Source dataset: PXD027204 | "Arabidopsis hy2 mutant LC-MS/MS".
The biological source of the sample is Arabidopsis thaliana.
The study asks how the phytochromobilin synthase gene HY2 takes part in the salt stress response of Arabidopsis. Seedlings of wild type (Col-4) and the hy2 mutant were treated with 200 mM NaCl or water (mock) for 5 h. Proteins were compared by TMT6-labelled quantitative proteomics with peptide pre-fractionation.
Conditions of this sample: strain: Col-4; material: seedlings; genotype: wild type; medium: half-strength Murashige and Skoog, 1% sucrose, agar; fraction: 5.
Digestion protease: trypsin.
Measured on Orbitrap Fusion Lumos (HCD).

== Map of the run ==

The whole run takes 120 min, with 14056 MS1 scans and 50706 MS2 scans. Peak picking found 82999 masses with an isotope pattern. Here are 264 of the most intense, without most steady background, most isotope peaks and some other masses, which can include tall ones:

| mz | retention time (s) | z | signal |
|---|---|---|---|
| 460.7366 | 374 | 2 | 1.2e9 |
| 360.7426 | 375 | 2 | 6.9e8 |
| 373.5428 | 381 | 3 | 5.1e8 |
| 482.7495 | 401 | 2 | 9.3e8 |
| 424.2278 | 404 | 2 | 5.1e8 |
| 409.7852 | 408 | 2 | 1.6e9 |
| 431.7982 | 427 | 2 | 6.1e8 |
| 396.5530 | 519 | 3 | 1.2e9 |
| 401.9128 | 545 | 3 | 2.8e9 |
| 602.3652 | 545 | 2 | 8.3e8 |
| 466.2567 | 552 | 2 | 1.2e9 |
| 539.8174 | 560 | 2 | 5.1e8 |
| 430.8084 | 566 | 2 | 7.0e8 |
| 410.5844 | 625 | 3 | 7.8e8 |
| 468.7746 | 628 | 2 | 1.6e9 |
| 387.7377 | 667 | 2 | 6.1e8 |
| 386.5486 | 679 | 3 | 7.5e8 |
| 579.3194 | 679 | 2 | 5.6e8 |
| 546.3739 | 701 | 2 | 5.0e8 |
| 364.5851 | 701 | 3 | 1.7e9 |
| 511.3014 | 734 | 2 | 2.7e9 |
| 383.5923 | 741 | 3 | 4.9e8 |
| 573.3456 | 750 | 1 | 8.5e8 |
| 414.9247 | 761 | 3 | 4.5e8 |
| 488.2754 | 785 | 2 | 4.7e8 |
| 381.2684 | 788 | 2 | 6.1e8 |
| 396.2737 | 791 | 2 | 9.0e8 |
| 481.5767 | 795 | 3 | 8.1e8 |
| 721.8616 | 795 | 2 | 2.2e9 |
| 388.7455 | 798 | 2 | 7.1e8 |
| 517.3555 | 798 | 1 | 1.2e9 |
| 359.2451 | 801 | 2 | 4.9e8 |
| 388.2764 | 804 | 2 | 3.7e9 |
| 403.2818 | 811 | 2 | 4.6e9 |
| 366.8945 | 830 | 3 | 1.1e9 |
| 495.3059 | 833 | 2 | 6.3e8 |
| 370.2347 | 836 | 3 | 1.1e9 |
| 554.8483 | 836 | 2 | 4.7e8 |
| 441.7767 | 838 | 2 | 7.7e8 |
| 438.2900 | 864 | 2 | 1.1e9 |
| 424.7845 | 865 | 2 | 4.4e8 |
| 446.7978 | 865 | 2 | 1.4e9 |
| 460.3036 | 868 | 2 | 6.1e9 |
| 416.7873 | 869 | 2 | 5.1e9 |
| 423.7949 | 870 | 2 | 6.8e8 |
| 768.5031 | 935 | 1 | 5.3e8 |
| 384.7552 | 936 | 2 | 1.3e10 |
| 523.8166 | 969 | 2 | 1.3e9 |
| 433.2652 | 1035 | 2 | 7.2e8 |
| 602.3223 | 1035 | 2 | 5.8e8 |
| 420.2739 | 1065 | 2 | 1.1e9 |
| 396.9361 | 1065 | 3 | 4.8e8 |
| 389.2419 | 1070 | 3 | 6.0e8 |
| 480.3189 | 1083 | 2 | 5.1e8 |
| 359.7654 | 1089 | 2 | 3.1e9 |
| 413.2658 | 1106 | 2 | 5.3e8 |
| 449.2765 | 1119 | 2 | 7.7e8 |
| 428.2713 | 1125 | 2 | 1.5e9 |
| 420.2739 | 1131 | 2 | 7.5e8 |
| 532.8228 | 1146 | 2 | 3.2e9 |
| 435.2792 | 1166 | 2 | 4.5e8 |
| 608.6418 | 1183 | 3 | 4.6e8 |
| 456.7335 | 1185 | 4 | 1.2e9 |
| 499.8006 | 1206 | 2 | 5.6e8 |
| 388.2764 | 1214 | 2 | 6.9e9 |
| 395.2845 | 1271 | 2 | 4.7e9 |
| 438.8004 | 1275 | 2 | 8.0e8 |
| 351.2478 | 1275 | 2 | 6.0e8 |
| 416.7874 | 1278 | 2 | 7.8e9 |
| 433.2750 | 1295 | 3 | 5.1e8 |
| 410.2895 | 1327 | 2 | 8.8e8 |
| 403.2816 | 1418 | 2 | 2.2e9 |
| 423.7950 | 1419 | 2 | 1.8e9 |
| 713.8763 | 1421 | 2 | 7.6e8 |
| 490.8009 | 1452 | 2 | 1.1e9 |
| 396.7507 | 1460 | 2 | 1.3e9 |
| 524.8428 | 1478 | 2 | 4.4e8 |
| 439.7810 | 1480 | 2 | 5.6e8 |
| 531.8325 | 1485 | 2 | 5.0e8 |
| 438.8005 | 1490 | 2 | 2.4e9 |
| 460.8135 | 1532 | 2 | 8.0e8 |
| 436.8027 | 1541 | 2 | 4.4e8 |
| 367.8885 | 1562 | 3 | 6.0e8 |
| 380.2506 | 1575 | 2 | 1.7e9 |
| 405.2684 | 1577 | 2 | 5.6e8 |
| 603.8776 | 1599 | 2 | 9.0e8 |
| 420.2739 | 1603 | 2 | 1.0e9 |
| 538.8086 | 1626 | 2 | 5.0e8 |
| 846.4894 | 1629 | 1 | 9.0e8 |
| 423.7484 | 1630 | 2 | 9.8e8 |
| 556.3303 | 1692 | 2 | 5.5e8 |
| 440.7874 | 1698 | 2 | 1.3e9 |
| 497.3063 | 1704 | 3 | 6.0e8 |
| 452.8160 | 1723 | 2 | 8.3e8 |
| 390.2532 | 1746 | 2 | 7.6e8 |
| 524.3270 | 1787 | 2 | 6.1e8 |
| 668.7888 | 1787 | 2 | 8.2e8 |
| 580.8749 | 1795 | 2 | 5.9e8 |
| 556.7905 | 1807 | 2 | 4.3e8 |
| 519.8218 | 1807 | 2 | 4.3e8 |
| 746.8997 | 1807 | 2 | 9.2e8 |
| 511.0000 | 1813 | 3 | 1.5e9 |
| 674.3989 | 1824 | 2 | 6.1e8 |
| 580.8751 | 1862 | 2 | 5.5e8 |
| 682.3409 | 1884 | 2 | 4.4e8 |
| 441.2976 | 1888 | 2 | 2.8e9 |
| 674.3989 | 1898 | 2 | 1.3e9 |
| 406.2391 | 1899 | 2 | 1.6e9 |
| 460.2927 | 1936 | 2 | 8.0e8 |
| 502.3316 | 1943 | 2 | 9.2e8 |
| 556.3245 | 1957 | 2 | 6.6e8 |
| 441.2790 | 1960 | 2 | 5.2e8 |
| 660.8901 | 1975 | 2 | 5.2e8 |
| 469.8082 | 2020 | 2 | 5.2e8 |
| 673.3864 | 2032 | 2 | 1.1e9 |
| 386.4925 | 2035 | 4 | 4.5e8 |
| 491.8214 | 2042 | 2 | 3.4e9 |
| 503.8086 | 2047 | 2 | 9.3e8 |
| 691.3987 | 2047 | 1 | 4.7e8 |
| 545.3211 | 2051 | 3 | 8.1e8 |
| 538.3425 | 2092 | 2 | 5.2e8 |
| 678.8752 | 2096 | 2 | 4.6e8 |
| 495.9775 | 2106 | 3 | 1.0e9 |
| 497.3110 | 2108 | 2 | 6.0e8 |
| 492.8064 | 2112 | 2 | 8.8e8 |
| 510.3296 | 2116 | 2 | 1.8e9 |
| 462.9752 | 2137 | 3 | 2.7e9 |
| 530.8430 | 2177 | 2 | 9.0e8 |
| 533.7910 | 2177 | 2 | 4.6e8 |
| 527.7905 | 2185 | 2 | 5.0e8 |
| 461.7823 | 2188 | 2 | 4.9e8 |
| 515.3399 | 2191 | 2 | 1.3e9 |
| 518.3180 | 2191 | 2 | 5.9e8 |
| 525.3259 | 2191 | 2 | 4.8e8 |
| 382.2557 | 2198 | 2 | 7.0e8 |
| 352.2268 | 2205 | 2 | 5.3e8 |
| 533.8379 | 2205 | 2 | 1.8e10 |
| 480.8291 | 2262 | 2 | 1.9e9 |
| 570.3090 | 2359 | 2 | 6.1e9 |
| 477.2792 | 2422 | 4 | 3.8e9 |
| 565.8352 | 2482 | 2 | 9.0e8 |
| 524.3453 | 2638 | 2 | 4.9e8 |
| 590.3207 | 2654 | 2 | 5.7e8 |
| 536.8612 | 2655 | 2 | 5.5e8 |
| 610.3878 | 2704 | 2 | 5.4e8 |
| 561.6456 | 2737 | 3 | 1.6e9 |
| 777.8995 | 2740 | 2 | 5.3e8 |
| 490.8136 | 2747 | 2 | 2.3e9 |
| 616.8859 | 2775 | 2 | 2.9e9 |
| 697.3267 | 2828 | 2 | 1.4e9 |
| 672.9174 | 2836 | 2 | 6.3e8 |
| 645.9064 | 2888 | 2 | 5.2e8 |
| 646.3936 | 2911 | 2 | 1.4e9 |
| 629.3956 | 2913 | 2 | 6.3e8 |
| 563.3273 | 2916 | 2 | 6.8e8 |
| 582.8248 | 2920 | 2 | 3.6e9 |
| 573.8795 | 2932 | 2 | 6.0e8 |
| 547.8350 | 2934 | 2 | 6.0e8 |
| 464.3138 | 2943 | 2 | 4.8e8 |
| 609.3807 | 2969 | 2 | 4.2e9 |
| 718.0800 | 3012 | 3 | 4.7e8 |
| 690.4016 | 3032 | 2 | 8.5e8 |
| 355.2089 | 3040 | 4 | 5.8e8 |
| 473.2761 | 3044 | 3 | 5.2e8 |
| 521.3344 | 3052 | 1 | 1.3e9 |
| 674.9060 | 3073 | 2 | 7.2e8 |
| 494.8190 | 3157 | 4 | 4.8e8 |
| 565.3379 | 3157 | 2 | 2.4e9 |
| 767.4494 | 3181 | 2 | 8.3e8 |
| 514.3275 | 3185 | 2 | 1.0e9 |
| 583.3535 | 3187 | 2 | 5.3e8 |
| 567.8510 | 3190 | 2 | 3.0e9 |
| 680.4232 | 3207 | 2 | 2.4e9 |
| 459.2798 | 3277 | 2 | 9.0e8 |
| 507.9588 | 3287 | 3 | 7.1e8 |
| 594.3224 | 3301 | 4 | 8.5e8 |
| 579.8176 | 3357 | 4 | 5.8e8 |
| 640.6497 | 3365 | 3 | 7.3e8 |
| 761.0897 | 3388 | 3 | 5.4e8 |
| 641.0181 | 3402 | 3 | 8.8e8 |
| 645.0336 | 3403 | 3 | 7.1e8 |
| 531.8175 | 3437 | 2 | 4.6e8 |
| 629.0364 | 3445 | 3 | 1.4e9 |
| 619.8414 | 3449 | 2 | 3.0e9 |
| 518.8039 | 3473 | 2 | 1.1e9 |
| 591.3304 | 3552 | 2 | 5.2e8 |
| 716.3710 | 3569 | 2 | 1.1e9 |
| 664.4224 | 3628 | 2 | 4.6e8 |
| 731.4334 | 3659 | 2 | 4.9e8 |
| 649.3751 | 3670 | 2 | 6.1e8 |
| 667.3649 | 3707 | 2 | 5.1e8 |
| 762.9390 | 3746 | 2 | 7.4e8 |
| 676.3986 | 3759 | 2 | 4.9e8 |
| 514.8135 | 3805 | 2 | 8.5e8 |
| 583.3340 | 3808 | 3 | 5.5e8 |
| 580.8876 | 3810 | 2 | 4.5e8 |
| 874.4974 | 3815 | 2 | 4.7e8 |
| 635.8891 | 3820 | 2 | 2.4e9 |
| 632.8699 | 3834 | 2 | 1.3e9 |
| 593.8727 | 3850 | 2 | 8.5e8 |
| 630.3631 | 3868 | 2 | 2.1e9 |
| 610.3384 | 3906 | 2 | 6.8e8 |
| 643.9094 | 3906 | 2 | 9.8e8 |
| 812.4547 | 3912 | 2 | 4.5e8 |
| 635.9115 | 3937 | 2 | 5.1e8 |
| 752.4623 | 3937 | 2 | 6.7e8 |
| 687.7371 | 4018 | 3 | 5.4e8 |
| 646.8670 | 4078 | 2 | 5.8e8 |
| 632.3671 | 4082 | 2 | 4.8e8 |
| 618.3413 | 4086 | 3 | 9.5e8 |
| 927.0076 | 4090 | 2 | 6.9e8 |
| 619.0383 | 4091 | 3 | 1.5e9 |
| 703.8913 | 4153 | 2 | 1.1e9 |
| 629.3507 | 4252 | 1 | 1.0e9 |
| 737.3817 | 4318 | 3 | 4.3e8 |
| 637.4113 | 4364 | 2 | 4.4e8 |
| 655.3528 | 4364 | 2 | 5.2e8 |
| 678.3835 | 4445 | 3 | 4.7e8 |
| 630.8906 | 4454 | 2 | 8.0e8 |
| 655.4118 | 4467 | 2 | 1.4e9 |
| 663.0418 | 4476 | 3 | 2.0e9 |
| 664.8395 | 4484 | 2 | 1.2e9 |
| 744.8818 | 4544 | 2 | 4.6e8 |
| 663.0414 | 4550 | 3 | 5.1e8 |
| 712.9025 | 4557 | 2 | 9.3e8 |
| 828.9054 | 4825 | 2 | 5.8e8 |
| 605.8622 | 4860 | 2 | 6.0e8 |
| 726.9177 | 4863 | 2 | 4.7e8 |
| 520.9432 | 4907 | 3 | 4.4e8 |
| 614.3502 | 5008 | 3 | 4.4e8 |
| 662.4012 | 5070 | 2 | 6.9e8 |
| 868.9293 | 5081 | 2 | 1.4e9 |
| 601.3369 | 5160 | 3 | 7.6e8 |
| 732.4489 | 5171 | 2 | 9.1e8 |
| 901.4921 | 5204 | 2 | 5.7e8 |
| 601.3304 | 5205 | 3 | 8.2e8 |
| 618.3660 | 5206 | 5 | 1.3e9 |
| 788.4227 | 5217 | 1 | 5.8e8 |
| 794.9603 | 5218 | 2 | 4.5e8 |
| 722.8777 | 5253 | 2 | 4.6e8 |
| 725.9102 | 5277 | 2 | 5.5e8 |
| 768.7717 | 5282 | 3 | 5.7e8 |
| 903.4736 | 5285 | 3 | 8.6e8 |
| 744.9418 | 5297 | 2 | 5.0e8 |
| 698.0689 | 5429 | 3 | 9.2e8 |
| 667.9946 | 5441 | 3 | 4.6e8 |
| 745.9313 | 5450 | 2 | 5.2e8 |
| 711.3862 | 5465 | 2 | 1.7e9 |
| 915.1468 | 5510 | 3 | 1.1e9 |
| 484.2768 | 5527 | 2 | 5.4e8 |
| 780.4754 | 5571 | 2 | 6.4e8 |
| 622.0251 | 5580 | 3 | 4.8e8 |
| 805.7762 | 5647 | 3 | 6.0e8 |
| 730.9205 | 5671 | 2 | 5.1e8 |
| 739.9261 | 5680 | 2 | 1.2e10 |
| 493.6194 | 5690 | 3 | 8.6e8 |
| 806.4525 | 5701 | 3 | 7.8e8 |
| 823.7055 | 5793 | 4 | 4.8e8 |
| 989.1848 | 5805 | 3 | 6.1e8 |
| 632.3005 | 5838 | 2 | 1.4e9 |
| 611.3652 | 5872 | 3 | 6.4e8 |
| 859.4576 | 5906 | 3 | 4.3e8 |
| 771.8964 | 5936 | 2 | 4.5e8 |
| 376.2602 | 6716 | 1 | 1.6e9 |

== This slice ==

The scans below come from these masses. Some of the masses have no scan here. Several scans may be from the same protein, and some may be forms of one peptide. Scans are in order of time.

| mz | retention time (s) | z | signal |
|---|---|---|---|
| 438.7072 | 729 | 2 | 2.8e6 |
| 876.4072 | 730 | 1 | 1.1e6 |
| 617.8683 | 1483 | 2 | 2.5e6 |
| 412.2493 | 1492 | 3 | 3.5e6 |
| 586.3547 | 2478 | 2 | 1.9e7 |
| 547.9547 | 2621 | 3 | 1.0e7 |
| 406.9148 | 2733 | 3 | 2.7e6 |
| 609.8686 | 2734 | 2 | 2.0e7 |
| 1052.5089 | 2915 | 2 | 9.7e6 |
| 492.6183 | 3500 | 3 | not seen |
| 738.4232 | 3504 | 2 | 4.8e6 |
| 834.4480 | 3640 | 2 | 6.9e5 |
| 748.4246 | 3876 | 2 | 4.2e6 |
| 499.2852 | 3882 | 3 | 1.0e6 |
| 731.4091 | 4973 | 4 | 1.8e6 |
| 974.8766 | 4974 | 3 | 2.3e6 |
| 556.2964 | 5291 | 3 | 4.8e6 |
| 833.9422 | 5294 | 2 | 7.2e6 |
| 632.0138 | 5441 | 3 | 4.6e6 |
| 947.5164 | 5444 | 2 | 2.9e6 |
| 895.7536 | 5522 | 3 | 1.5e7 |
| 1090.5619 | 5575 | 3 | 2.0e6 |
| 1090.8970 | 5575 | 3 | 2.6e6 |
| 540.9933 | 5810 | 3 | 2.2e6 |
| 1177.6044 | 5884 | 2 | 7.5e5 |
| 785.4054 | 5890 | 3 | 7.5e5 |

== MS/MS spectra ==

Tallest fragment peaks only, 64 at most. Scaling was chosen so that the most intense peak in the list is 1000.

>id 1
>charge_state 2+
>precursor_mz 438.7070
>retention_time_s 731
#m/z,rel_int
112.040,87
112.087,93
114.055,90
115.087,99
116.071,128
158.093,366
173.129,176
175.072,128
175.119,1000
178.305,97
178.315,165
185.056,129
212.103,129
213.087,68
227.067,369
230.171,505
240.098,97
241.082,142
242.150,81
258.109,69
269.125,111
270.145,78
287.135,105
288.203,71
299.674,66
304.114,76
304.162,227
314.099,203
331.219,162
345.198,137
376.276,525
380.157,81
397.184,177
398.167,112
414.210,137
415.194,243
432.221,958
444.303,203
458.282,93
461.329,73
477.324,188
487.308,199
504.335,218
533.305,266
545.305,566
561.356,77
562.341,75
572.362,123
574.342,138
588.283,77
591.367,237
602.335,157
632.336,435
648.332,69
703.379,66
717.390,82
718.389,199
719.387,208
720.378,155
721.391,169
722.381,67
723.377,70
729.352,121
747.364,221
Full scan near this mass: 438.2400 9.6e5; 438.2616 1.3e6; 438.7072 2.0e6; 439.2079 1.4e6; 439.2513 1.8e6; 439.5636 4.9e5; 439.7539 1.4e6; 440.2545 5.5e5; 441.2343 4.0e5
Sequence: (+42.01)-SDSIQER (0.99)
Peak annotations: 175.119 = y1, 432.221 = y3, 545.305 = y4, 632.336 = y5, 227.067 = b2-H2O, 158.093 = y1-NH3, 415.194 = y3-NH3, 304.162 = y2, 747.364 = y6, 314.099 = b3-H2O, 414.210 = y3-H2O, 729.352 = y6-H2O, 287.135 = y2-NH3, 240.098 = int(QE-H2O), 112.087 = immonium R-NH3, 242.150 = int(IQ), 304.114 = a3, 258.109 = int(QE)

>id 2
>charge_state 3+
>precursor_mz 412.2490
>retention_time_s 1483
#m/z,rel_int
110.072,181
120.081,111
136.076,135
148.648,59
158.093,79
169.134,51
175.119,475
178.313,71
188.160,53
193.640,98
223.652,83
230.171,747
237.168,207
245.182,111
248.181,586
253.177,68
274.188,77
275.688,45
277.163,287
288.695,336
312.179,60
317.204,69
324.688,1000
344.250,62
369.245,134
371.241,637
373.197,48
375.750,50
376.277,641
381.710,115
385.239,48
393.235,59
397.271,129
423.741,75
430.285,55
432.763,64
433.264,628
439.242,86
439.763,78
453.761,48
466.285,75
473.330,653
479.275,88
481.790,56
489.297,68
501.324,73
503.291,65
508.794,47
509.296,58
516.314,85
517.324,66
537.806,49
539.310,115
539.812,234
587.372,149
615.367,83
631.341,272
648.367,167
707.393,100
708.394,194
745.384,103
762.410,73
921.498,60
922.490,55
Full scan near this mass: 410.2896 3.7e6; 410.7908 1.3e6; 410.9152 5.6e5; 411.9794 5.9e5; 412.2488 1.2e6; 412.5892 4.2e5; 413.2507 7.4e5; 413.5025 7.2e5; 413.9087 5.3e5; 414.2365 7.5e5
Sequence: (+229.16)-SLANM(+15.99)PK(+229.16) (0.90)
Peak annotations: 230.171 = cleaved tag, 473.330 = y2, 376.277 = y1, 237.168 = y2 2+, 587.372 = a4, 615.367 = b4, 501.324 = b3, 762.410 = b5, 317.204 = b1, 430.285 = b2

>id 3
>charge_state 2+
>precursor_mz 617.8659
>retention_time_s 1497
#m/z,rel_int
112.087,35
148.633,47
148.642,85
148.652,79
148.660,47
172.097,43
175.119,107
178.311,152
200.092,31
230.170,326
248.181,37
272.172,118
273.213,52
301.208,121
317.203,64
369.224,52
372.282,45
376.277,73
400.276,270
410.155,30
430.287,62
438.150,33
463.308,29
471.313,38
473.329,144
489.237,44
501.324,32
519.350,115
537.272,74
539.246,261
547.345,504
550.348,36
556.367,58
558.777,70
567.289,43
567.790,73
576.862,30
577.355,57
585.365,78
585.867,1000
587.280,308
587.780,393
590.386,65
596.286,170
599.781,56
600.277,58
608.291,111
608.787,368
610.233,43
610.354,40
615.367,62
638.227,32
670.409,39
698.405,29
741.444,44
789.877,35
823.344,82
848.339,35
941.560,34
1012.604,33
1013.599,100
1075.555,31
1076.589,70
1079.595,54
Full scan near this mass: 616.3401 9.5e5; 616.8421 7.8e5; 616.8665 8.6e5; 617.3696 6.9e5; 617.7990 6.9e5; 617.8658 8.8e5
Same neutral mass as scan 2, in a different charge state and at about the same time. The peaks in common include scan 2's b1, b2, b3, b4, y1 and y2.
Sequence: (+229.16)-SLANM(+15.99)PK(+229.16) (0.90)
Peak annotations: 585.867 = prec-CH4SO 2+, 230.170 = cleaved tag, 473.329 = y2, 376.277 = y1, 317.203 = b1, 430.287 = b2, 615.367 = b4, 556.367 = y3-CH4SO, 741.444 = y5-CH4SO, 670.409 = y4-CH4SO, 501.324 = b3, 698.405 = b5-CH4SO

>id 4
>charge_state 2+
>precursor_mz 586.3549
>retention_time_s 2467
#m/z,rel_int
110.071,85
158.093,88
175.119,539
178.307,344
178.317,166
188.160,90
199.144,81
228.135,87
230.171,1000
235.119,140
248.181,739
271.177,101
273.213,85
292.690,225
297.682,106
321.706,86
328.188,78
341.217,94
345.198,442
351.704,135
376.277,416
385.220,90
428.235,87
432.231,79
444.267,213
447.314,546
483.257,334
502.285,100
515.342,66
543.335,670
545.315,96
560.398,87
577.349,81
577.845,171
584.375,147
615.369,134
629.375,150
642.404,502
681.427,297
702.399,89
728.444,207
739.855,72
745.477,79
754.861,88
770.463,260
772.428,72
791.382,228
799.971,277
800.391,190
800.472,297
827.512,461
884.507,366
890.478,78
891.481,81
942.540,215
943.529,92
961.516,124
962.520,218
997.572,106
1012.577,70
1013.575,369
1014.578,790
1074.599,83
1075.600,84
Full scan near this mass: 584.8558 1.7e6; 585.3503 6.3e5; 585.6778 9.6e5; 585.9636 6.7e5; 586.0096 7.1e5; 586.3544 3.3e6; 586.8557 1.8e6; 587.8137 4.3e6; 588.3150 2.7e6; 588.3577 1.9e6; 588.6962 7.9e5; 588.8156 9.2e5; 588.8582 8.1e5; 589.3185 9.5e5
Sequence: (+229.16)-DVVVQNLR (0.99)
Peak annotations: 230.171 = cleaved tag, 543.335 = b3, 175.119 = y1, 642.404 = b4, 827.512 = y7, 345.198 = b1, 884.507 = b6, 770.463 = b5, 444.267 = b2, 728.444 = y6, 577.845 = prec-NH3 2+, 629.375 = y5, 271.177 = y2-NH3, 385.220 = y3-NH3, 158.093 = y1-NH3, 577.349 = prec-H2O 2+, 515.342 = a3

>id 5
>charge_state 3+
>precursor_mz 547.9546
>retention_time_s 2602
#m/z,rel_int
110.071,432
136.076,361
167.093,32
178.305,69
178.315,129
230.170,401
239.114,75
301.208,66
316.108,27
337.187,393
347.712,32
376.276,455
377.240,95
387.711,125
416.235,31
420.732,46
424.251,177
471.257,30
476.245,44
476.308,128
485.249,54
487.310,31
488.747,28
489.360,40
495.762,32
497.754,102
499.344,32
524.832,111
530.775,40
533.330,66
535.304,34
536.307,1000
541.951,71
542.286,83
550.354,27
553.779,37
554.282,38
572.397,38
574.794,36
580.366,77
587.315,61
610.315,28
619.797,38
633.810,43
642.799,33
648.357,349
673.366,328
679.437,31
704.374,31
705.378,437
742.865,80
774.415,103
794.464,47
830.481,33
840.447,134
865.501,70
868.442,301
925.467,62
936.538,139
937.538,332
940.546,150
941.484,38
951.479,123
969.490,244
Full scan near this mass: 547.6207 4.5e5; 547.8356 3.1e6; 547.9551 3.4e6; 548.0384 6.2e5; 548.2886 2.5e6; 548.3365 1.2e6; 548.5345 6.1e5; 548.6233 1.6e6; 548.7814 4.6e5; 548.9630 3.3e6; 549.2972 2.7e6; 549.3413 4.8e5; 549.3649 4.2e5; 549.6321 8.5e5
Sequence: (+229.16)-FVGDGYTHC(+57.02)K(+229.16) (0.99)
Peak annotations: 536.307 = y2, 376.276 = y1, 705.378 = b5, 110.071 = immonium H, 230.170 = cleaved tag, 337.187 = y3 2+, 136.076 = immonium Y, 648.357 = b4, 673.366 = y3, 868.442 = b6, 969.490 = b7, 840.447 = a6, 476.308 = b2, 387.711 = y4 2+, 951.479 = b7-H2O, 774.415 = y4, 497.754 = y6 2+, 377.240 = b1, 542.286 = prec-H2O 3+ isotope, 239.114 = int(TH), 541.951 = prec-H2O 3+, 533.330 = b3, 554.282 = b8 2+ isotope, 553.779 = b8 2+, 488.747 = y6-H2O 2+

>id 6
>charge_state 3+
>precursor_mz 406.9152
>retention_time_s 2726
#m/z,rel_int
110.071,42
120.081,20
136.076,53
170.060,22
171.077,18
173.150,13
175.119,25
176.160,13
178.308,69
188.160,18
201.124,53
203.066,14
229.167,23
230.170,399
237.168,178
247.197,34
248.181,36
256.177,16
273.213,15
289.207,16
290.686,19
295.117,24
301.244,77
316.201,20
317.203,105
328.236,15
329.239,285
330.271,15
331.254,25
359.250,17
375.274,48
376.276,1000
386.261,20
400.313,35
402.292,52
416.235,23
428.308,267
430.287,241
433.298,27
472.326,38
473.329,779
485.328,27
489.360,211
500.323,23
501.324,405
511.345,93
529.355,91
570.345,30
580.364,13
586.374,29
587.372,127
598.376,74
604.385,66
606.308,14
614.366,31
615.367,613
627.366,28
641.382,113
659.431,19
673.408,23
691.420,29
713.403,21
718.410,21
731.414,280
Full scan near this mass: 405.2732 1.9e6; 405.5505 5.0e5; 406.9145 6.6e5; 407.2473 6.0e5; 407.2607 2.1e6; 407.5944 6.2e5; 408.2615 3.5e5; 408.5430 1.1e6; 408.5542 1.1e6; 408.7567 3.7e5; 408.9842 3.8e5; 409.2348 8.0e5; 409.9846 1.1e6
Compared with scan 3, the neutral mass is about 15.99 Da lighter. Shared peaks include scan 3's b1, b2, b3, b4, y1 and y2.
Sequence: (+229.16)-SLANMPK(+229.16) (0.95)
Peak annotations: 376.276 = y1, 473.329 = y2, 615.367 = b4, 501.324 = b3, 230.170 = cleaved tag, 430.287 = b2, 237.168 = y2 2+, 587.372 = a4, 317.203 = b1, 402.292 = a2, 718.410 = y4, 359.250 = y1-NH3, 289.207 = a1

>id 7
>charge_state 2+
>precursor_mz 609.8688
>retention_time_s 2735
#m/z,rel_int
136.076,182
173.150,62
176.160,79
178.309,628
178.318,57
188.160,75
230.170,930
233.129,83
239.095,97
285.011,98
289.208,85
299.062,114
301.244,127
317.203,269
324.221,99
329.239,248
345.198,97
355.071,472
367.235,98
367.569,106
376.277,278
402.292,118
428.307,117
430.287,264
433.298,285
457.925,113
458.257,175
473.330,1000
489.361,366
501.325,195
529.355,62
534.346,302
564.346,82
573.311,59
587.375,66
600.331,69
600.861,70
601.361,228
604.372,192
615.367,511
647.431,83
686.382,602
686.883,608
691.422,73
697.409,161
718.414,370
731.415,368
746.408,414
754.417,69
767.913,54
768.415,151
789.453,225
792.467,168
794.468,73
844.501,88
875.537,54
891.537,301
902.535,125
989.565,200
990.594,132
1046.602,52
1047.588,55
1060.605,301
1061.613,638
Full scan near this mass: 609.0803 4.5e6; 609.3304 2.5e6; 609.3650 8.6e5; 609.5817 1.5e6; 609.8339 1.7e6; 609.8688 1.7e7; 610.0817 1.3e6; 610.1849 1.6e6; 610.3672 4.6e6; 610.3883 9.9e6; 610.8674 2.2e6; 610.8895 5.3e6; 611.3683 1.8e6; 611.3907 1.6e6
The same neutral mass as scan 6, in a different charge state and at about the same time. Shared peaks include scan 6's b1, b2, b3, b4, y1, y2 and y4.
Sequence: (+229.16)-SLANMPK(+229.16) (0.99)
Peak annotations: 473.330 = y2, 230.170 = cleaved tag, 615.367 = b4, 746.408 = b5, 718.414 = y4, 376.277 = y1, 317.203 = b1, 430.287 = b2, 601.361 = prec-NH3 2+, 789.453 = y5, 501.325 = b3, 604.372 = y3, 902.535 = y6, 402.292 = a2, 289.208 = a1, 600.861 = prec-H2O 2+, 587.375 = a4
Likely co-fragmented peptide: (+229.16)-VVTSDLK(+229.16), 2+, precursor 610.39. Ions: 428.307 = b2, 489.361 = y2, 529.355 = b3, 691.422 = y4, 731.415 = b5, 792.467 = y5, 844.501 = b6, 891.537 = y6

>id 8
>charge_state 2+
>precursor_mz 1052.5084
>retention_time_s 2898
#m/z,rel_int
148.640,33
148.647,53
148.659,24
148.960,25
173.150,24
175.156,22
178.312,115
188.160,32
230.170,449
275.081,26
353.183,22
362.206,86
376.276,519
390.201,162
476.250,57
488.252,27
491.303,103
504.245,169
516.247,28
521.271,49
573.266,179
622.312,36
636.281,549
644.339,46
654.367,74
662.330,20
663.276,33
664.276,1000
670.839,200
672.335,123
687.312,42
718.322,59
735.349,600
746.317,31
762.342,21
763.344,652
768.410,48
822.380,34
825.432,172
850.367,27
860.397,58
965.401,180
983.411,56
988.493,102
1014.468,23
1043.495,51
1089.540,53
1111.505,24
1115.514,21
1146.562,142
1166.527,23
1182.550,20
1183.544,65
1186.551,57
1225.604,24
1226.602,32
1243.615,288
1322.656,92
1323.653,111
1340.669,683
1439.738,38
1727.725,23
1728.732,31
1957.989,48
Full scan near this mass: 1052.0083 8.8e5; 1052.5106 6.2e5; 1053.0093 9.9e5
Sequence: no confident match
A peptide near this m/z would explain some peaks: (+229.16)-C(+57.02)NC(+57.02)VPPGTYGNYDK(+229.16), 2+, precursor 1052.01. Ions: 376.276 = y1, 491.303 = y2, 504.245 = b2, 654.367 = y3, 664.276 = b3, 763.344 = b4, 768.410 = y4, 825.432 = y5, 860.397 = b5, 988.493 = y6, 1014.468 = b7, 1089.540 = y7, 1115.514 = b8, 1146.562 = y8, 1243.615 = y9, 1340.669 = y10, 1439.738 = y11, 1727.725 = b13

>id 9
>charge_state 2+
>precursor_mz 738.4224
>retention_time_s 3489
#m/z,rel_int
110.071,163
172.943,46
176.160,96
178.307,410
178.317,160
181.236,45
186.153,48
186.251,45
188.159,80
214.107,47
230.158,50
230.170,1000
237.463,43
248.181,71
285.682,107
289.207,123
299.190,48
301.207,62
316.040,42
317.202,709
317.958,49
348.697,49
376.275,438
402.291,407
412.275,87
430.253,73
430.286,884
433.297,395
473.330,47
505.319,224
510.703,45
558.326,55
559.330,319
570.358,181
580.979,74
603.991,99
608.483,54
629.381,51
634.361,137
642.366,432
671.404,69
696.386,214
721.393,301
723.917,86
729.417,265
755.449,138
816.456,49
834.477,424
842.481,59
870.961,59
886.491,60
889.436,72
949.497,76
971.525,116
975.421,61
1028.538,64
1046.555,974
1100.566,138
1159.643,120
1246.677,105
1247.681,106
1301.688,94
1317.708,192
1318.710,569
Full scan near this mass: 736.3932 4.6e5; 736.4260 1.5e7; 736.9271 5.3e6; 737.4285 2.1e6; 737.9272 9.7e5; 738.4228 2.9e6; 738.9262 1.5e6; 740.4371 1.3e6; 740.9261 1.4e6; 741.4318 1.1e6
Sequence: (+229.16)-SLPDISEEK(+229.16) (0.99)
Peak annotations: 230.170 = cleaved tag, 1046.555 = y7, 430.286 = b2, 317.202 = b1, 376.275 = y1, 642.366 = b4, 834.477 = y5, 402.291 = a2, 721.393 = y4, 729.417 = prec-H2O 2+, 505.319 = y2, 1100.566 = b8, 755.449 = b5, 634.361 = y3, 289.207 = a1, 1159.643 = y8, 971.525 = b7, 412.275 = b2-H2O, 949.497 = y6, 1028.538 = y7-H2O, 842.481 = b6
Likely co-fragmented peptide: (+229.16)-ITDHPEADK(+229.16)FQSLQSQTHGK(+229.16), 4+, precursor 739.40. Ions: 433.297 = y2, 559.330 = b3, 570.358 = y3, 671.404 = y4, 696.386 = b4, 886.491 = y6

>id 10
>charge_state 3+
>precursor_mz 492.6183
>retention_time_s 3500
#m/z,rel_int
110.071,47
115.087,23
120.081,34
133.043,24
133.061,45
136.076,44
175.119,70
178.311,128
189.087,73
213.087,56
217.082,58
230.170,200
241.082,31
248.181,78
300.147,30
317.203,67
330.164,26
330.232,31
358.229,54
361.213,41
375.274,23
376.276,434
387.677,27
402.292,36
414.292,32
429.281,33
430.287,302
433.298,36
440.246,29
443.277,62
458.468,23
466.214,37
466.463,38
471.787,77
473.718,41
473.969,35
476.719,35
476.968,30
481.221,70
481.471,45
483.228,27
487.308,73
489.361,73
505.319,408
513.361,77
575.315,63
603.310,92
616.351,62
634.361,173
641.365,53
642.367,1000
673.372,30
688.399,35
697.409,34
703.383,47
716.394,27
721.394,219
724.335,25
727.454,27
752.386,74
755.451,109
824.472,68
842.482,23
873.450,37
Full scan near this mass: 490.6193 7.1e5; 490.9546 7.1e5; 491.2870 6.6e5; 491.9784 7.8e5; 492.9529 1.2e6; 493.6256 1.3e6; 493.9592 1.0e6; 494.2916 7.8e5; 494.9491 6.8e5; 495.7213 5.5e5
Same neutral mass as scan 9, at another charge and at about the same time. Recurring here: that scan's b2, b4, b5, b6, y1, y2, y3 and y4.
Sequence: (+229.16)-SLPDISEEK(+229.16) (0.99)
Peak annotations: 642.367 = b4, 376.276 = y1, 505.319 = y2, 430.287 = b2, 721.394 = y4, 230.170 = cleaved tag, 634.361 = y3, 755.451 = b5, 189.087 = int(SE-CO), 487.308 = y2-H2O, 824.472 = b6-H2O, 317.203 = b1, 616.351 = y3-H2O, 217.082 = int(SE), 213.087 = int(PD), 703.383 = y4-H2O, 402.292 = a2, 727.454 = a5, 330.164 = int(ISE), 842.482 = b6

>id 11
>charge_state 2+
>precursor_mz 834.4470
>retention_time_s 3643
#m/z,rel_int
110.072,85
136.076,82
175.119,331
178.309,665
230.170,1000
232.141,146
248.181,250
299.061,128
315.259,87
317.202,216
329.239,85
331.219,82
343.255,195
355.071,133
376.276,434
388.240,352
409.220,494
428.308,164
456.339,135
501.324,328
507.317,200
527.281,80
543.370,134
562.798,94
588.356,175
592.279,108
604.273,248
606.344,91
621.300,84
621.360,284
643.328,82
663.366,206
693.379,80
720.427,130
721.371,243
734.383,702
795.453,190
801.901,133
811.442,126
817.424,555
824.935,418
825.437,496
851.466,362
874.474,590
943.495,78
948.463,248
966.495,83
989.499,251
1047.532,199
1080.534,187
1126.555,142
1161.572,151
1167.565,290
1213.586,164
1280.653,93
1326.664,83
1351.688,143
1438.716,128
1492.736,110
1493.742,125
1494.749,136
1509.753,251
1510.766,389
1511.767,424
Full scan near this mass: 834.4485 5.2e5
Sequence: (+229.16)-SALSGGDMVNMK(+229.16) (0.99)
Peak annotations: 230.170 = cleaved tag, 817.424 = b7, 825.437 = prec-H2O 2+, 376.276 = y1, 851.466 = y5, 388.240 = b2, 501.324 = b3, 1167.565 = y9, 621.360 = y3, 948.463 = b8, 317.202 = b1, 507.317 = y2, 1047.532 = b9, 1080.534 = y8, 588.356 = b4, 1161.572 = b10, 1351.688 = y11, 720.427 = y4, 1280.653 = y10, 966.495 = y6

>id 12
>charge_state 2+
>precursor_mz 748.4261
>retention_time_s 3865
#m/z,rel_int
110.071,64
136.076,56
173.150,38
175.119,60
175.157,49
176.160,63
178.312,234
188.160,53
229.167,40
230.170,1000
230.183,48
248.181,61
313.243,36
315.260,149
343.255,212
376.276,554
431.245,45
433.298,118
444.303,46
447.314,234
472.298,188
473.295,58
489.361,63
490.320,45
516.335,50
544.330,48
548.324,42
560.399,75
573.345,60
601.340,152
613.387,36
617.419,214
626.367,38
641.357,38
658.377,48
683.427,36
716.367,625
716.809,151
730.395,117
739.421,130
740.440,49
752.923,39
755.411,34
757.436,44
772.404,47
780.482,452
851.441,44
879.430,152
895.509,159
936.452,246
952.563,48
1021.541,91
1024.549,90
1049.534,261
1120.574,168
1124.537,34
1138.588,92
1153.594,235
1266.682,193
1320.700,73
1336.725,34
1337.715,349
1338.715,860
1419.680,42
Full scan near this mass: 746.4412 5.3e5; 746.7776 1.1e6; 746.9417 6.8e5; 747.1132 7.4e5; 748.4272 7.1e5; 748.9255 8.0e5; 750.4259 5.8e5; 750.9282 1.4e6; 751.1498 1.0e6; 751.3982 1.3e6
Sequence: (+229.16)-LEEDYGLAK(+229.16) (0.99)
Peak annotations: 230.170 = cleaved tag, 716.367 = b4, 376.276 = y1, 780.482 = y5, 1049.534 = b7, 936.452 = b6, 1153.594 = y8, 447.314 = y2, 617.419 = y4, 343.255 = b1, 472.298 = b2, 1120.574 = b8, 895.509 = y6, 601.340 = b3, 879.430 = b5, 315.260 = a1, 739.421 = prec-H2O 2+, 1021.541 = a7, 1024.549 = y7, 560.399 = y3, 573.345 = a3, 136.076 = immonium Y, 444.303 = a2, 851.441 = a5

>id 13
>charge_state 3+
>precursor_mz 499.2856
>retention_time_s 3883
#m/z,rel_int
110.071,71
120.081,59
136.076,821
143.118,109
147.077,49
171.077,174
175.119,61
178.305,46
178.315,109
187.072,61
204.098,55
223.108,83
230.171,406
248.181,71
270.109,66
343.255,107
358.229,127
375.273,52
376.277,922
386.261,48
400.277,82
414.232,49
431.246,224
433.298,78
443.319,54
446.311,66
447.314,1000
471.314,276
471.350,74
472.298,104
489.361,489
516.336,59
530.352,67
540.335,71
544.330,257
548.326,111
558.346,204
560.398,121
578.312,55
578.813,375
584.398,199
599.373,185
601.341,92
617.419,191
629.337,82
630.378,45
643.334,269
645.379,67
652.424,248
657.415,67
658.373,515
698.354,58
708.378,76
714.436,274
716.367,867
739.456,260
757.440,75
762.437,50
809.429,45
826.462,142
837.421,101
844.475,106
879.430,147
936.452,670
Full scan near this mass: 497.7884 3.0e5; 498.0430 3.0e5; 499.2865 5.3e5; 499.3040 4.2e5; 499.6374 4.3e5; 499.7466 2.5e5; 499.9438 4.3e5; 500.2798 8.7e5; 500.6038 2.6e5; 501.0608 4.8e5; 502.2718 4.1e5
Same neutral mass as scan 12, in a different charge state and at about the same time. The peaks in common include that scan's b3, b4, b5, b6, y1, y2, y3 and y4.
Sequence: (+229.16)-LEEDYGLAK(+229.16) (0.99)
Peak annotations: 447.314 = y2, 376.277 = y1, 716.367 = b4, 136.076 = immonium Y, 936.452 = b6, 230.171 = cleaved tag, 617.419 = y4, 879.430 = b5, 560.398 = y3, 343.255 = b1, 472.298 = b2, 601.341 = b3, 698.354 = b4-H2O

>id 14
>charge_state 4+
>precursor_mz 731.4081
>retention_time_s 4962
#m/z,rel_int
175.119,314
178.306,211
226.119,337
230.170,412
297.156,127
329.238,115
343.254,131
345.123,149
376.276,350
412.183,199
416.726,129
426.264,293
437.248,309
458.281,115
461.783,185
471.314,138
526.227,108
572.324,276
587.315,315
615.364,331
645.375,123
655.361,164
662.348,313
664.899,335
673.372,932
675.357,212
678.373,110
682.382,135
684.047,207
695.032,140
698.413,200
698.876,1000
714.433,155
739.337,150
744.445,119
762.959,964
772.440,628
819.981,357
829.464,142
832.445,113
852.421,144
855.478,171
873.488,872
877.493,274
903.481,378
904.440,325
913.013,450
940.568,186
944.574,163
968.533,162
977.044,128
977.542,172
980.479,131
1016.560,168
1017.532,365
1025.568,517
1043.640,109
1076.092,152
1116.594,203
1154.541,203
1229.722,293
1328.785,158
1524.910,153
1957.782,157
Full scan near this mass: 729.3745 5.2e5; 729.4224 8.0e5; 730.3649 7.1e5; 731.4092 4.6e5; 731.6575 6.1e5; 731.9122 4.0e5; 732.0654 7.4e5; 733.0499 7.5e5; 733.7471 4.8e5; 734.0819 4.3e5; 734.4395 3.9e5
Sequence: (+229.16)-VENTVTPQADNPVVWVK(+229.16)PVTDR (0.99)
Peak annotations: 762.959 = y11 2+, 673.372 = b4, 873.488 = b6, 772.440 = b5, 1025.568 = y16 2+, 913.013 = y14 2+, 230.170 = cleaved tag, 819.981 = y12 2+, 226.119 = int(PQ), 664.899 = y9 2+, 615.364 = y8 2+, 587.315 = y5, 175.119 = y1, 1229.722 = y8, 572.324 = b3, 877.493 = y13 2+, 684.047 = y16 3+, 412.183 = int(PQAD), 977.542 = y15 2+ isotope, 855.478 = b6-H2O, 1016.560 = y16-H2O 2+, 655.361 = b4-H2O, 944.574 = y6, 968.533 = y15-NH3 2+, 1328.785 = y9, 714.433 = y10 2+, 1524.910 = y11, 1076.092 = y17 2+, 977.044 = y15 2+, 297.156 = int(PQA), 645.375 = a4, 744.445 = a5, 458.281 = b2, 329.238 = b1, 1043.640 = y7, 526.227 = int(PQADN)

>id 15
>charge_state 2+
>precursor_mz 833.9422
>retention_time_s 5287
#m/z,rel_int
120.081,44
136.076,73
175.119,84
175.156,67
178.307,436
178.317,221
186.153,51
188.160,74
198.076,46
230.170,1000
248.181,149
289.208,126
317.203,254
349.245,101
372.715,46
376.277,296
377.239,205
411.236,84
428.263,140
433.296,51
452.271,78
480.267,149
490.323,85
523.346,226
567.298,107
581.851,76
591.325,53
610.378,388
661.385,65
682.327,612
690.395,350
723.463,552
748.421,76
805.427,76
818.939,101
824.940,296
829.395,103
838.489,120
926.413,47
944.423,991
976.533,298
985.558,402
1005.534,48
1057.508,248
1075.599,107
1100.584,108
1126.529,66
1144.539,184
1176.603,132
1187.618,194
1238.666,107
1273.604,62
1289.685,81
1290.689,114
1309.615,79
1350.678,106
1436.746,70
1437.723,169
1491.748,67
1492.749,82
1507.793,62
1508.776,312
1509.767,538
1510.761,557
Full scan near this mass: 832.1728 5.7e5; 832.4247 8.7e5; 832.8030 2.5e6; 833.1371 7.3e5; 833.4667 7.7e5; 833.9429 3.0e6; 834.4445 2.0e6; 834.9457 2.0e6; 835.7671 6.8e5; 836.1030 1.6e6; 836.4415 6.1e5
Sequence: (+229.16)-SYSDFDISFK(+229.16) (0.99)
Peak annotations: 230.170 = cleaved tag, 944.423 = b6, 682.327 = b4, 723.463 = y4, 985.558 = y6, 610.378 = y3, 824.940 = prec-H2O 2+, 376.277 = y1, 317.203 = b1, 1057.508 = b7, 523.346 = y2, 1187.618 = y8, 1144.539 = b8, 480.267 = b2, 289.208 = a1, 838.489 = y5, 1100.584 = y7, 567.298 = b3, 1350.678 = y9, 829.395 = b5, 411.236 = y5-NH3 2+, 452.271 = a2, 136.076 = immonium Y, 1126.529 = b8-H2O, 1273.604 = b9-H2O, 926.413 = b6-H2O, 120.081 = immonium F
Likely co-fragmented peptide: (+229.16)-FLGNSIDVYPVGR, 2+, precursor 833.46. Ions: 175.119 = y1, 428.263 = y4, 490.323 = b2, 591.325 = y5, 661.385 = b4, 690.395 = y6, 748.421 = b5, 805.427 = y7, 976.533 = b7, 1005.534 = y9, 1075.599 = b8, 1176.603 = y11, 1238.666 = b9, 1289.685 = y12

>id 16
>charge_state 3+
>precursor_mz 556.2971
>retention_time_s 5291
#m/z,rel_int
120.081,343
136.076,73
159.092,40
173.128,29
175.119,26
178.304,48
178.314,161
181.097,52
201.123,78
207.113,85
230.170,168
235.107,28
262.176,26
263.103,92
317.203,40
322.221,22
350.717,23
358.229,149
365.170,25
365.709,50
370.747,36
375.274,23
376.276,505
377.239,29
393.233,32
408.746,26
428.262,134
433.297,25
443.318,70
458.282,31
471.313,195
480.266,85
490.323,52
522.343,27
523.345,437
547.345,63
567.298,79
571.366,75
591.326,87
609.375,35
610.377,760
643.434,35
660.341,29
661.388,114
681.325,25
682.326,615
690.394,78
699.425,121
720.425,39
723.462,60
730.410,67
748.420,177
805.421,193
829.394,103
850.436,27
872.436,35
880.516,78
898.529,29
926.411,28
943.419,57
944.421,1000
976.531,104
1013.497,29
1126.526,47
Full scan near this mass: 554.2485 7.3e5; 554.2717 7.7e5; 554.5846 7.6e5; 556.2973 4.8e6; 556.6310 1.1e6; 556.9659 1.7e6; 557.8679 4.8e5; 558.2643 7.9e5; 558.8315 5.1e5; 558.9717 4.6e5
The same neutral mass as scan 15, at another charge and at about the same time. The peaks in common include scan 15's b3, b4, b5, b6, y1, y2, y3 and y4.
Sequence: (+229.16)-SYSDFDISFK(+229.16) (0.99)
Peak annotations: 944.421 = b6, 610.377 = y3, 682.326 = b4, 376.276 = y1, 523.345 = y2, 120.081 = immonium F, 230.170 = cleaved tag, 829.394 = b5, 263.103 = int(DF), 207.113 = int(SF-CO), 480.266 = b2, 567.298 = b3, 201.123 = int(IS), 136.076 = immonium Y, 723.462 = y4, 1126.526 = b8-H2O, 317.203 = b1, 173.128 = int(IS-CO), 235.107 = int(SF), 926.411 = b6-H2O, 262.176 = y2 2+
Likely co-fragmented peptide: (+229.16)-FLGNSIDVYPVGR, 3+, precursor 555.98. Ions: 175.119 = y1, 428.262 = y4, 490.323 = b2, 547.345 = b3, 591.326 = y5, 661.388 = b4, 690.394 = y6, 748.420 = b5, 805.421 = y7, 976.531 = b7

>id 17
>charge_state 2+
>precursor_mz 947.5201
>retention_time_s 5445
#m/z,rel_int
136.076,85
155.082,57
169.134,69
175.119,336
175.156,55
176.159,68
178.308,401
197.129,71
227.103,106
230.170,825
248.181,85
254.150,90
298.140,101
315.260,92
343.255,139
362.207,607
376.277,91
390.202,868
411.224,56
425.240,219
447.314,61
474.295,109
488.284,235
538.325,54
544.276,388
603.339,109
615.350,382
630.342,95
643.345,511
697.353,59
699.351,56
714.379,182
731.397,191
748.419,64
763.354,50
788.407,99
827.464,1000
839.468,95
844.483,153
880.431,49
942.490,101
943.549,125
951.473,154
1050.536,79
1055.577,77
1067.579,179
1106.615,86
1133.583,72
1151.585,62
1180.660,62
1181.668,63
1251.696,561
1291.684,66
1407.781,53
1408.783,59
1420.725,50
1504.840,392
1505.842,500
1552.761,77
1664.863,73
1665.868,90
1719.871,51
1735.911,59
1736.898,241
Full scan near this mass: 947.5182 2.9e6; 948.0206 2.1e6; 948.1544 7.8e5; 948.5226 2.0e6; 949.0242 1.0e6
Sequence: (+229.16)-C(+57.02)PGVPVIDLPEAIER (0.99)
Peak annotations: 827.464 = y7, 390.202 = b1, 230.170 = cleaved tag, 362.207 = a1, 1251.696 = y11, 643.345 = b4, 1505.842 = y14 isotope, 1504.840 = y14, 544.276 = b3, 615.350 = a4, 175.119 = y1, 488.284 = y4, 425.240 = int(PVID), 714.379 = y6, 1067.579 = b8, 227.103 = int(PE), 942.490 = y8, 298.140 = int(PEA), 839.468 = b6, 254.150 = int(PGV), 1055.577 = y9, 197.129 = int(VP), 169.134 = int(VP-CO), 1181.668 = b9 isotope, 1180.660 = b9, 697.353 = y6-NH3, 1408.783 = y13 isotope, 155.082 = int(PG), 411.224 = int(LPEA), 538.325 = int(PVIDL), 1407.781 = y13
Likely co-fragmented peptide: (+229.16)-LMEQLVYPNPAAYR, 2+, precursor 947.51. Ions: 474.295 = b2, 603.339 = b3, 731.397 = b4, 788.407 = y7, 844.483 = b5, 943.549 = b6, 951.473 = y8, 1050.536 = y9, 1106.615 = b7, 1291.684 = y11, 1420.725 = y12

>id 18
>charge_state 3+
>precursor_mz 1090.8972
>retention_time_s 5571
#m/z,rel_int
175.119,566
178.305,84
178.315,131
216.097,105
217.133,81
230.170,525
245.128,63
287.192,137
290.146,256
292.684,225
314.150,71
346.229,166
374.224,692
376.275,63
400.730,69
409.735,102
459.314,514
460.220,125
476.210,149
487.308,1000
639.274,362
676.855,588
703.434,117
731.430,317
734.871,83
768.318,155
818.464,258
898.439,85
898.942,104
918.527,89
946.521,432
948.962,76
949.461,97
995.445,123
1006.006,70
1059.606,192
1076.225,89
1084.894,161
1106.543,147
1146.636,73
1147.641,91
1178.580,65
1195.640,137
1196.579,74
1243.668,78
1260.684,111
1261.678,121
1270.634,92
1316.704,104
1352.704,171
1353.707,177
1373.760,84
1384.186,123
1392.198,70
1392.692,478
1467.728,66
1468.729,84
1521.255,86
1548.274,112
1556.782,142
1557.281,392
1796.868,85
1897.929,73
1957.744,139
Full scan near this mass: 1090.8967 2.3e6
Sequence: (+229.16)-GSLPFSQISN(+0.98)LTAQEDK(+229.16)NIEYGEDR (0.45); alternatively (+229.16)-GSLPFSQISNLTAQEDK(+229.16)NIEYGEDR as its M+1 isotope (0.30); alternatively (+229.16)-GSLPFSQISNLTAQ(+0.98)EDK(+229.16)NIEYGEDR (0.10)
Peak annotations, taking the likeliest candidate: 487.308 = b3, 374.224 = b2, 676.855 = y9 2+, 175.119 = y1, 230.170 = cleaved tag, 459.314 = a3, 1392.692 = y22 2+, 946.521 = b7, 639.274 = y5, 731.430 = b5, 818.464 = b6, 290.146 = y2, 1059.606 = b8, 1353.707 = y9 isotope, 1352.704 = y9, 346.229 = a2, 1084.894 = prec-H2O 3+, 768.318 = y6, 476.210 = y4, 1106.543 = y17 2+, 1195.640 = b18 2+, 287.192 = b1, 460.220 = int(PFSQ), 995.445 = y8, 1261.678 = b10, 703.434 = a5, 216.097 = int(SQ), 898.942 = y13 2+ isotope, 1316.704 = b20 2+, 949.461 = y14 2+ isotope, 1270.634 = y20 2+, 1147.641 = b9 isotope, 918.527 = a7, 898.439 = y13 2+, 1468.729 = y10 isotope, 217.133 = int(PF-CO), 1243.668 = b10-H2O, 948.962 = y14 2+, 1146.636 = b9, 1467.728 = y10, 245.128 = int(PF)

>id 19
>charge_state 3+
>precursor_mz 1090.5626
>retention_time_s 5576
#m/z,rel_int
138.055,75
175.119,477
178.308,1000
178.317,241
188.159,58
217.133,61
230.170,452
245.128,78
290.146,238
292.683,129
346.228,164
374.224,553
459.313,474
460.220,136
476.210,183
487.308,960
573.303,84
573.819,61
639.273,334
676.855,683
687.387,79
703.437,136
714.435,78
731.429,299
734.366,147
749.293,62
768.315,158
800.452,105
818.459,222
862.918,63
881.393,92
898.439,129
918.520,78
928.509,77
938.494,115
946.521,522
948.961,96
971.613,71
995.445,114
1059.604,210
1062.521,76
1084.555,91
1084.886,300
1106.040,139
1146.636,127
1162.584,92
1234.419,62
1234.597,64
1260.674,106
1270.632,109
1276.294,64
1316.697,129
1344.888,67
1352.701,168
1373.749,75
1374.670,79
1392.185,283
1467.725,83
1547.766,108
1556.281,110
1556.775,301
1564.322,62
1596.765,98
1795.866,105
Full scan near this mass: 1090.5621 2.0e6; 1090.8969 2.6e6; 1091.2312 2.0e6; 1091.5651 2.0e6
Sequence: (+229.16)-GSLPFSQISNLTAQEDK(+229.16)NIEYGEDR (0.99)
Peak annotations: 487.308 = b3, 676.855 = y9 2+, 374.224 = b2, 946.521 = b7, 175.119 = y1, 459.313 = a3, 230.170 = cleaved tag, 639.273 = y5, 1084.886 = prec-NH3 3+, 731.429 = b5, 1392.185 = y22 2+, 290.146 = y2, 818.459 = b6, 1059.604 = b8, 476.210 = y4, 1352.701 = y9, 346.228 = a2, 768.315 = y6, 734.366 = y10 2+, 1106.040 = y17 2+, 703.437 = a5, 460.220 = int(PFSQ), 898.439 = y13 2+, 1146.636 = b9, 995.445 = y8, 1260.674 = b10, 1795.866 = y13, 800.452 = b6-H2O, 1596.765 = y11, 948.961 = y14 2+, 881.393 = y7, 1162.584 = y18 2+, 1084.555 = prec-H2O 3+, 573.303 = int(PFSQI), 1467.725 = y10, 245.128 = int(PF), 918.520 = a7, 714.435 = int(K(+229.16)NIE), 928.509 = b7-H2O, 1062.521 = y16 2+, 862.918 = y12 2+, 217.133 = int(PF-CO)

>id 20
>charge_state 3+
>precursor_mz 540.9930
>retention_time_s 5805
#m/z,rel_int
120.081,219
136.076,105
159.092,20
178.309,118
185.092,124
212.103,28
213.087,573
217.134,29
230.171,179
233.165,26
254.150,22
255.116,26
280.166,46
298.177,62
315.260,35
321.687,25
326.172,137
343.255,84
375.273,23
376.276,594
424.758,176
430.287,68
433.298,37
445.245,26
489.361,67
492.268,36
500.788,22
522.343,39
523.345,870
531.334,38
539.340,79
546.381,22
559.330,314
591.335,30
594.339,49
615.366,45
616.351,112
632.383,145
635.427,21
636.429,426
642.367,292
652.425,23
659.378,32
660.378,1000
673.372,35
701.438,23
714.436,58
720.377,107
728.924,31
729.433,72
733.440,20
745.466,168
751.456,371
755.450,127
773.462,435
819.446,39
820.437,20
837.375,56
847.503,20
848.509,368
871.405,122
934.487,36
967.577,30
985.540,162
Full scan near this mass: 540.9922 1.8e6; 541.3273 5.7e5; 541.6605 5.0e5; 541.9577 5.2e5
Sequence: (+229.16)-LSETIPDIFK(+229.16) (0.99)
Peak annotations: 660.378 = b4, 523.345 = y2, 376.276 = y1, 213.087 = int(PD), 773.462 = b5, 636.429 = y3, 751.456 = y4, 848.509 = y5, 559.330 = b3, 642.367 = b4-H2O, 120.081 = immonium F, 230.171 = cleaved tag, 424.758 = y5 2+, 745.466 = a5, 985.540 = b7, 632.383 = a4, 326.172 = int(IPD), 755.450 = b5-H2O, 185.092 = int(PD-CO), 343.255 = b1, 430.287 = b2, 531.334 = a3, 315.260 = a1, 733.440 = y4-H2O

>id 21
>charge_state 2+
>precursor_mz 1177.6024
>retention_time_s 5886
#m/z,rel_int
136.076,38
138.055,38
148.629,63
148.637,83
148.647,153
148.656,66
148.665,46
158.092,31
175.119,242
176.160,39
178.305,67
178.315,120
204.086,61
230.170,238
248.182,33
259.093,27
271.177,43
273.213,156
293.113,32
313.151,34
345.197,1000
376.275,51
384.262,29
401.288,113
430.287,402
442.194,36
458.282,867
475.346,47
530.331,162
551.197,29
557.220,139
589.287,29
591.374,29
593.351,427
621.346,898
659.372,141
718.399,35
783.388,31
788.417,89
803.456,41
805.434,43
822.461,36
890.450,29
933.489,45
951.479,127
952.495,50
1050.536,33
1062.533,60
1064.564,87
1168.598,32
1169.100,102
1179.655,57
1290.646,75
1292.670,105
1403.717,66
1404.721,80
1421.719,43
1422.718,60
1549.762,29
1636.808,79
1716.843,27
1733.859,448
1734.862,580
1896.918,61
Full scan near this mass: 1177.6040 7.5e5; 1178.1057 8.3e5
Sequence: (+229.16)-DLYPSQEDLLYEEELLR (0.99)
Peak annotations: 345.197 = b1, 621.346 = b3, 458.282 = b2, 1734.862 = y14 isotope, 1733.859 = y14, 593.351 = a3, 430.287 = a2, 175.119 = y1, 230.170 = cleaved tag, 530.331 = y4, 659.372 = y5, 557.220 = int(PSQED), 951.479 = y7, 401.288 = y3, 1292.670 = y10, 1169.100 = prec-NH3 2+, 788.417 = y6, 1064.564 = y8, 1404.721 = b10 isotope, 1636.808 = y13, 1290.646 = b9, 1403.717 = b10, 1896.918 = y15, 1062.533 = b7, 1422.718 = y11 isotope, 933.489 = b6, 271.177 = y2-NH3, 805.434 = b5, 1421.719 = y11, 136.076 = immonium Y, 442.194 = int(PSQE), 718.399 = b4, 313.151 = int(PSQ), 293.113 = int(YE), 1168.598 = prec-H2O 2+, 158.092 = y1-NH3, 551.197 = int(YEEE), 384.262 = y3-NH3, 1716.843 = y14-NH3, 259.093 = int(EE)

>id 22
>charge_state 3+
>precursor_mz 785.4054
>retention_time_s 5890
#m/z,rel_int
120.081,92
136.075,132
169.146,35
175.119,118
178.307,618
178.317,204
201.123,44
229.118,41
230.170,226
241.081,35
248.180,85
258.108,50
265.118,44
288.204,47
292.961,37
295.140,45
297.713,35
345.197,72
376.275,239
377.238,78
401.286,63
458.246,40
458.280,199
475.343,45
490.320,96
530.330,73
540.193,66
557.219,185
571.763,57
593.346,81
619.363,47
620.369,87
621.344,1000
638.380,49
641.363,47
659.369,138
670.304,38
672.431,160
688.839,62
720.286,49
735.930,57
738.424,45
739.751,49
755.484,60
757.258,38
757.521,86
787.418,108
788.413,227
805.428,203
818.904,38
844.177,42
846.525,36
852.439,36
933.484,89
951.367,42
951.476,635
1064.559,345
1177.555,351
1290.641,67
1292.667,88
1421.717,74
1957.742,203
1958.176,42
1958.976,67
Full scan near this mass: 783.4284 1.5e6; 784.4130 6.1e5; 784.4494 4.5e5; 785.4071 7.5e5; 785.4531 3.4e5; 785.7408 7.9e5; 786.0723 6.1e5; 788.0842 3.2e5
Same neutral mass as scan 21, at another charge and at about the same time. Recurring here: that scan's y3, y4, y5, y6, y7, y8, y10 and y11.
Sequence: (+229.16)-DLYPSQEDLLYEEELLR (0.99)
Peak annotations: 621.344 = b3, 951.476 = y7, 1177.555 = b8, 1064.559 = y8, 788.413 = y6, 230.170 = cleaved tag, 805.428 = b5, 458.280 = b2, 557.219 = int(PSQED), 659.369 = y5, 136.075 = immonium Y, 175.119 = y1, 787.418 = b5-H2O, 933.484 = b6, 1292.667 = y10, 593.346 = a3, 1421.717 = y11, 530.330 = y4, 345.197 = b1, 1290.641 = b9, 401.286 = y3, 258.108 = int(QE), 288.204 = y2, 641.363 = y5-H2O, 201.123 = int(DL-CO), 229.118 = int(DL), 670.304 = int(PSQEDL), 818.904 = y13 2+

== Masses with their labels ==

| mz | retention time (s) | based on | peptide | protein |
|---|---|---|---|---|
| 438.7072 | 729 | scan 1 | (+42.01)-SDSIQER | ITPK1 |
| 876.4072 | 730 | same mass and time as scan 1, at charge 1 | (+42.01)-SDSIQER | ITPK1 |
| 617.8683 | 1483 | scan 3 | (+229.16)-SLANM(+15.99)PK(+229.16) | Leucine-rich repeat (LRR) family protein (Q9FW48) |
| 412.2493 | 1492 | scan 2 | (+229.16)-SLANM(+15.99)PK(+229.16) | Leucine-rich repeat (LRR) family protein (Q9FW48) |
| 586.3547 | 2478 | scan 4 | (+229.16)-DVVVQNLR | VSR1 |
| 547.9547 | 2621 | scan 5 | (+229.16)-FVGDGYTHC(+57.02)K(+229.16) | VSR1 |
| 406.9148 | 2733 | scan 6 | (+229.16)-SLANMPK(+229.16) | Leucine-rich repeat (LRR) family protein (Q9FW48) |
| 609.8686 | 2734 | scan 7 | (+229.16)-SLANMPK(+229.16) | Leucine-rich repeat (LRR) family protein (Q9FW48) |
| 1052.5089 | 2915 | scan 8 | not assigned | - |
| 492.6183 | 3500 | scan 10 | (+229.16)-SLPDISEEK(+229.16) | ITPK1 |
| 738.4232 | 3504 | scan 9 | (+229.16)-SLPDISEEK(+229.16) | ITPK1 |
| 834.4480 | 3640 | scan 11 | (+229.16)-SALSGGDMVNMK(+229.16) | VSR1 |
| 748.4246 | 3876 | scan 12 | (+229.16)-LEEDYGLAK(+229.16) | Uncharacterized protein (A0A178ULT4) |
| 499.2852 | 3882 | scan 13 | (+229.16)-LEEDYGLAK(+229.16) | Uncharacterized protein (A0A178ULT4) |
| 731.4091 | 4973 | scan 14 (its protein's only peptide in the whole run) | (+229.16)-VENTVTPQADNPVVWVK(+229.16)PVTDR | T11I11.160 (rests on one peptide) |
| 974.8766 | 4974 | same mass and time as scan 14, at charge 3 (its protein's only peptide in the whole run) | (+229.16)-VENTVTPQADNPVVWVK(+229.16)PVTDR | T11I11.160 (rests on one peptide) |
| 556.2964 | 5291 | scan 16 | (+229.16)-SYSDFDISFK(+229.16) | VSR1 |
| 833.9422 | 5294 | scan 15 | (+229.16)-SYSDFDISFK(+229.16) | VSR1 |
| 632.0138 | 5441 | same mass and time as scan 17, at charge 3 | (+229.16)-C(+57.02)PGVPVIDLPEAIER | ITPK1 |
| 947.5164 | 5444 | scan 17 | (+229.16)-C(+57.02)PGVPVIDLPEAIER | ITPK1 |
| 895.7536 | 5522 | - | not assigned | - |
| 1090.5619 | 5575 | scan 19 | (+229.16)-GSLPFSQISNLTAQEDK(+229.16)NIEYGEDR | ITPK1 |
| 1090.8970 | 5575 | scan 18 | (+229.16)-GSLPFSQISN(+0.98)LTAQEDK(+229.16)NIEYGEDR (modification uncertain) | ITPK1 |
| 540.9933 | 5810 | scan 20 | (+229.16)-LSETIPDIFK(+229.16) | Leucine-rich repeat (LRR) family protein (Q9FW48) |
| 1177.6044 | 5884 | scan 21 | (+229.16)-DLYPSQEDLLYEEELLR | Uncharacterized protein (A0A178ULT4) |
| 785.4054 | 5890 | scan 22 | (+229.16)-DLYPSQEDLLYEEELLR | Uncharacterized protein (A0A178ULT4) |

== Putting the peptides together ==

- Scans 1, 9, 10, 17, 18 and 19: 4 peptides of Inositol-tetrakisphosphate 1-kinase 1 (ITPK1, Q9SBA5). These scans cover residues 2-8, 77-91, 203-211 and 217-241 of its 319 residues.
- Scans 2, 3, 6, 7 and 20: 2 peptides of Leucine-rich repeat (LRR) family protein (At1g33600, Q9FW48). These scans cover residues 210-219 and 290-296 of its 478 residues.
- Scans 4, 5, 11, 15 and 16: 4 peptides of Vacuolar-sorting receptor 1 (VSR1, P93026). These scans cover residues 72-81, 161-172, 273-280 and 452-461 of its 623 residues.
- Scans 12, 13, 21 and 22: 2 peptides of Uncharacterized protein (At5g28740, A0A178ULT4). These scans cover residues 6-22 and 633-641 of its 917 residues.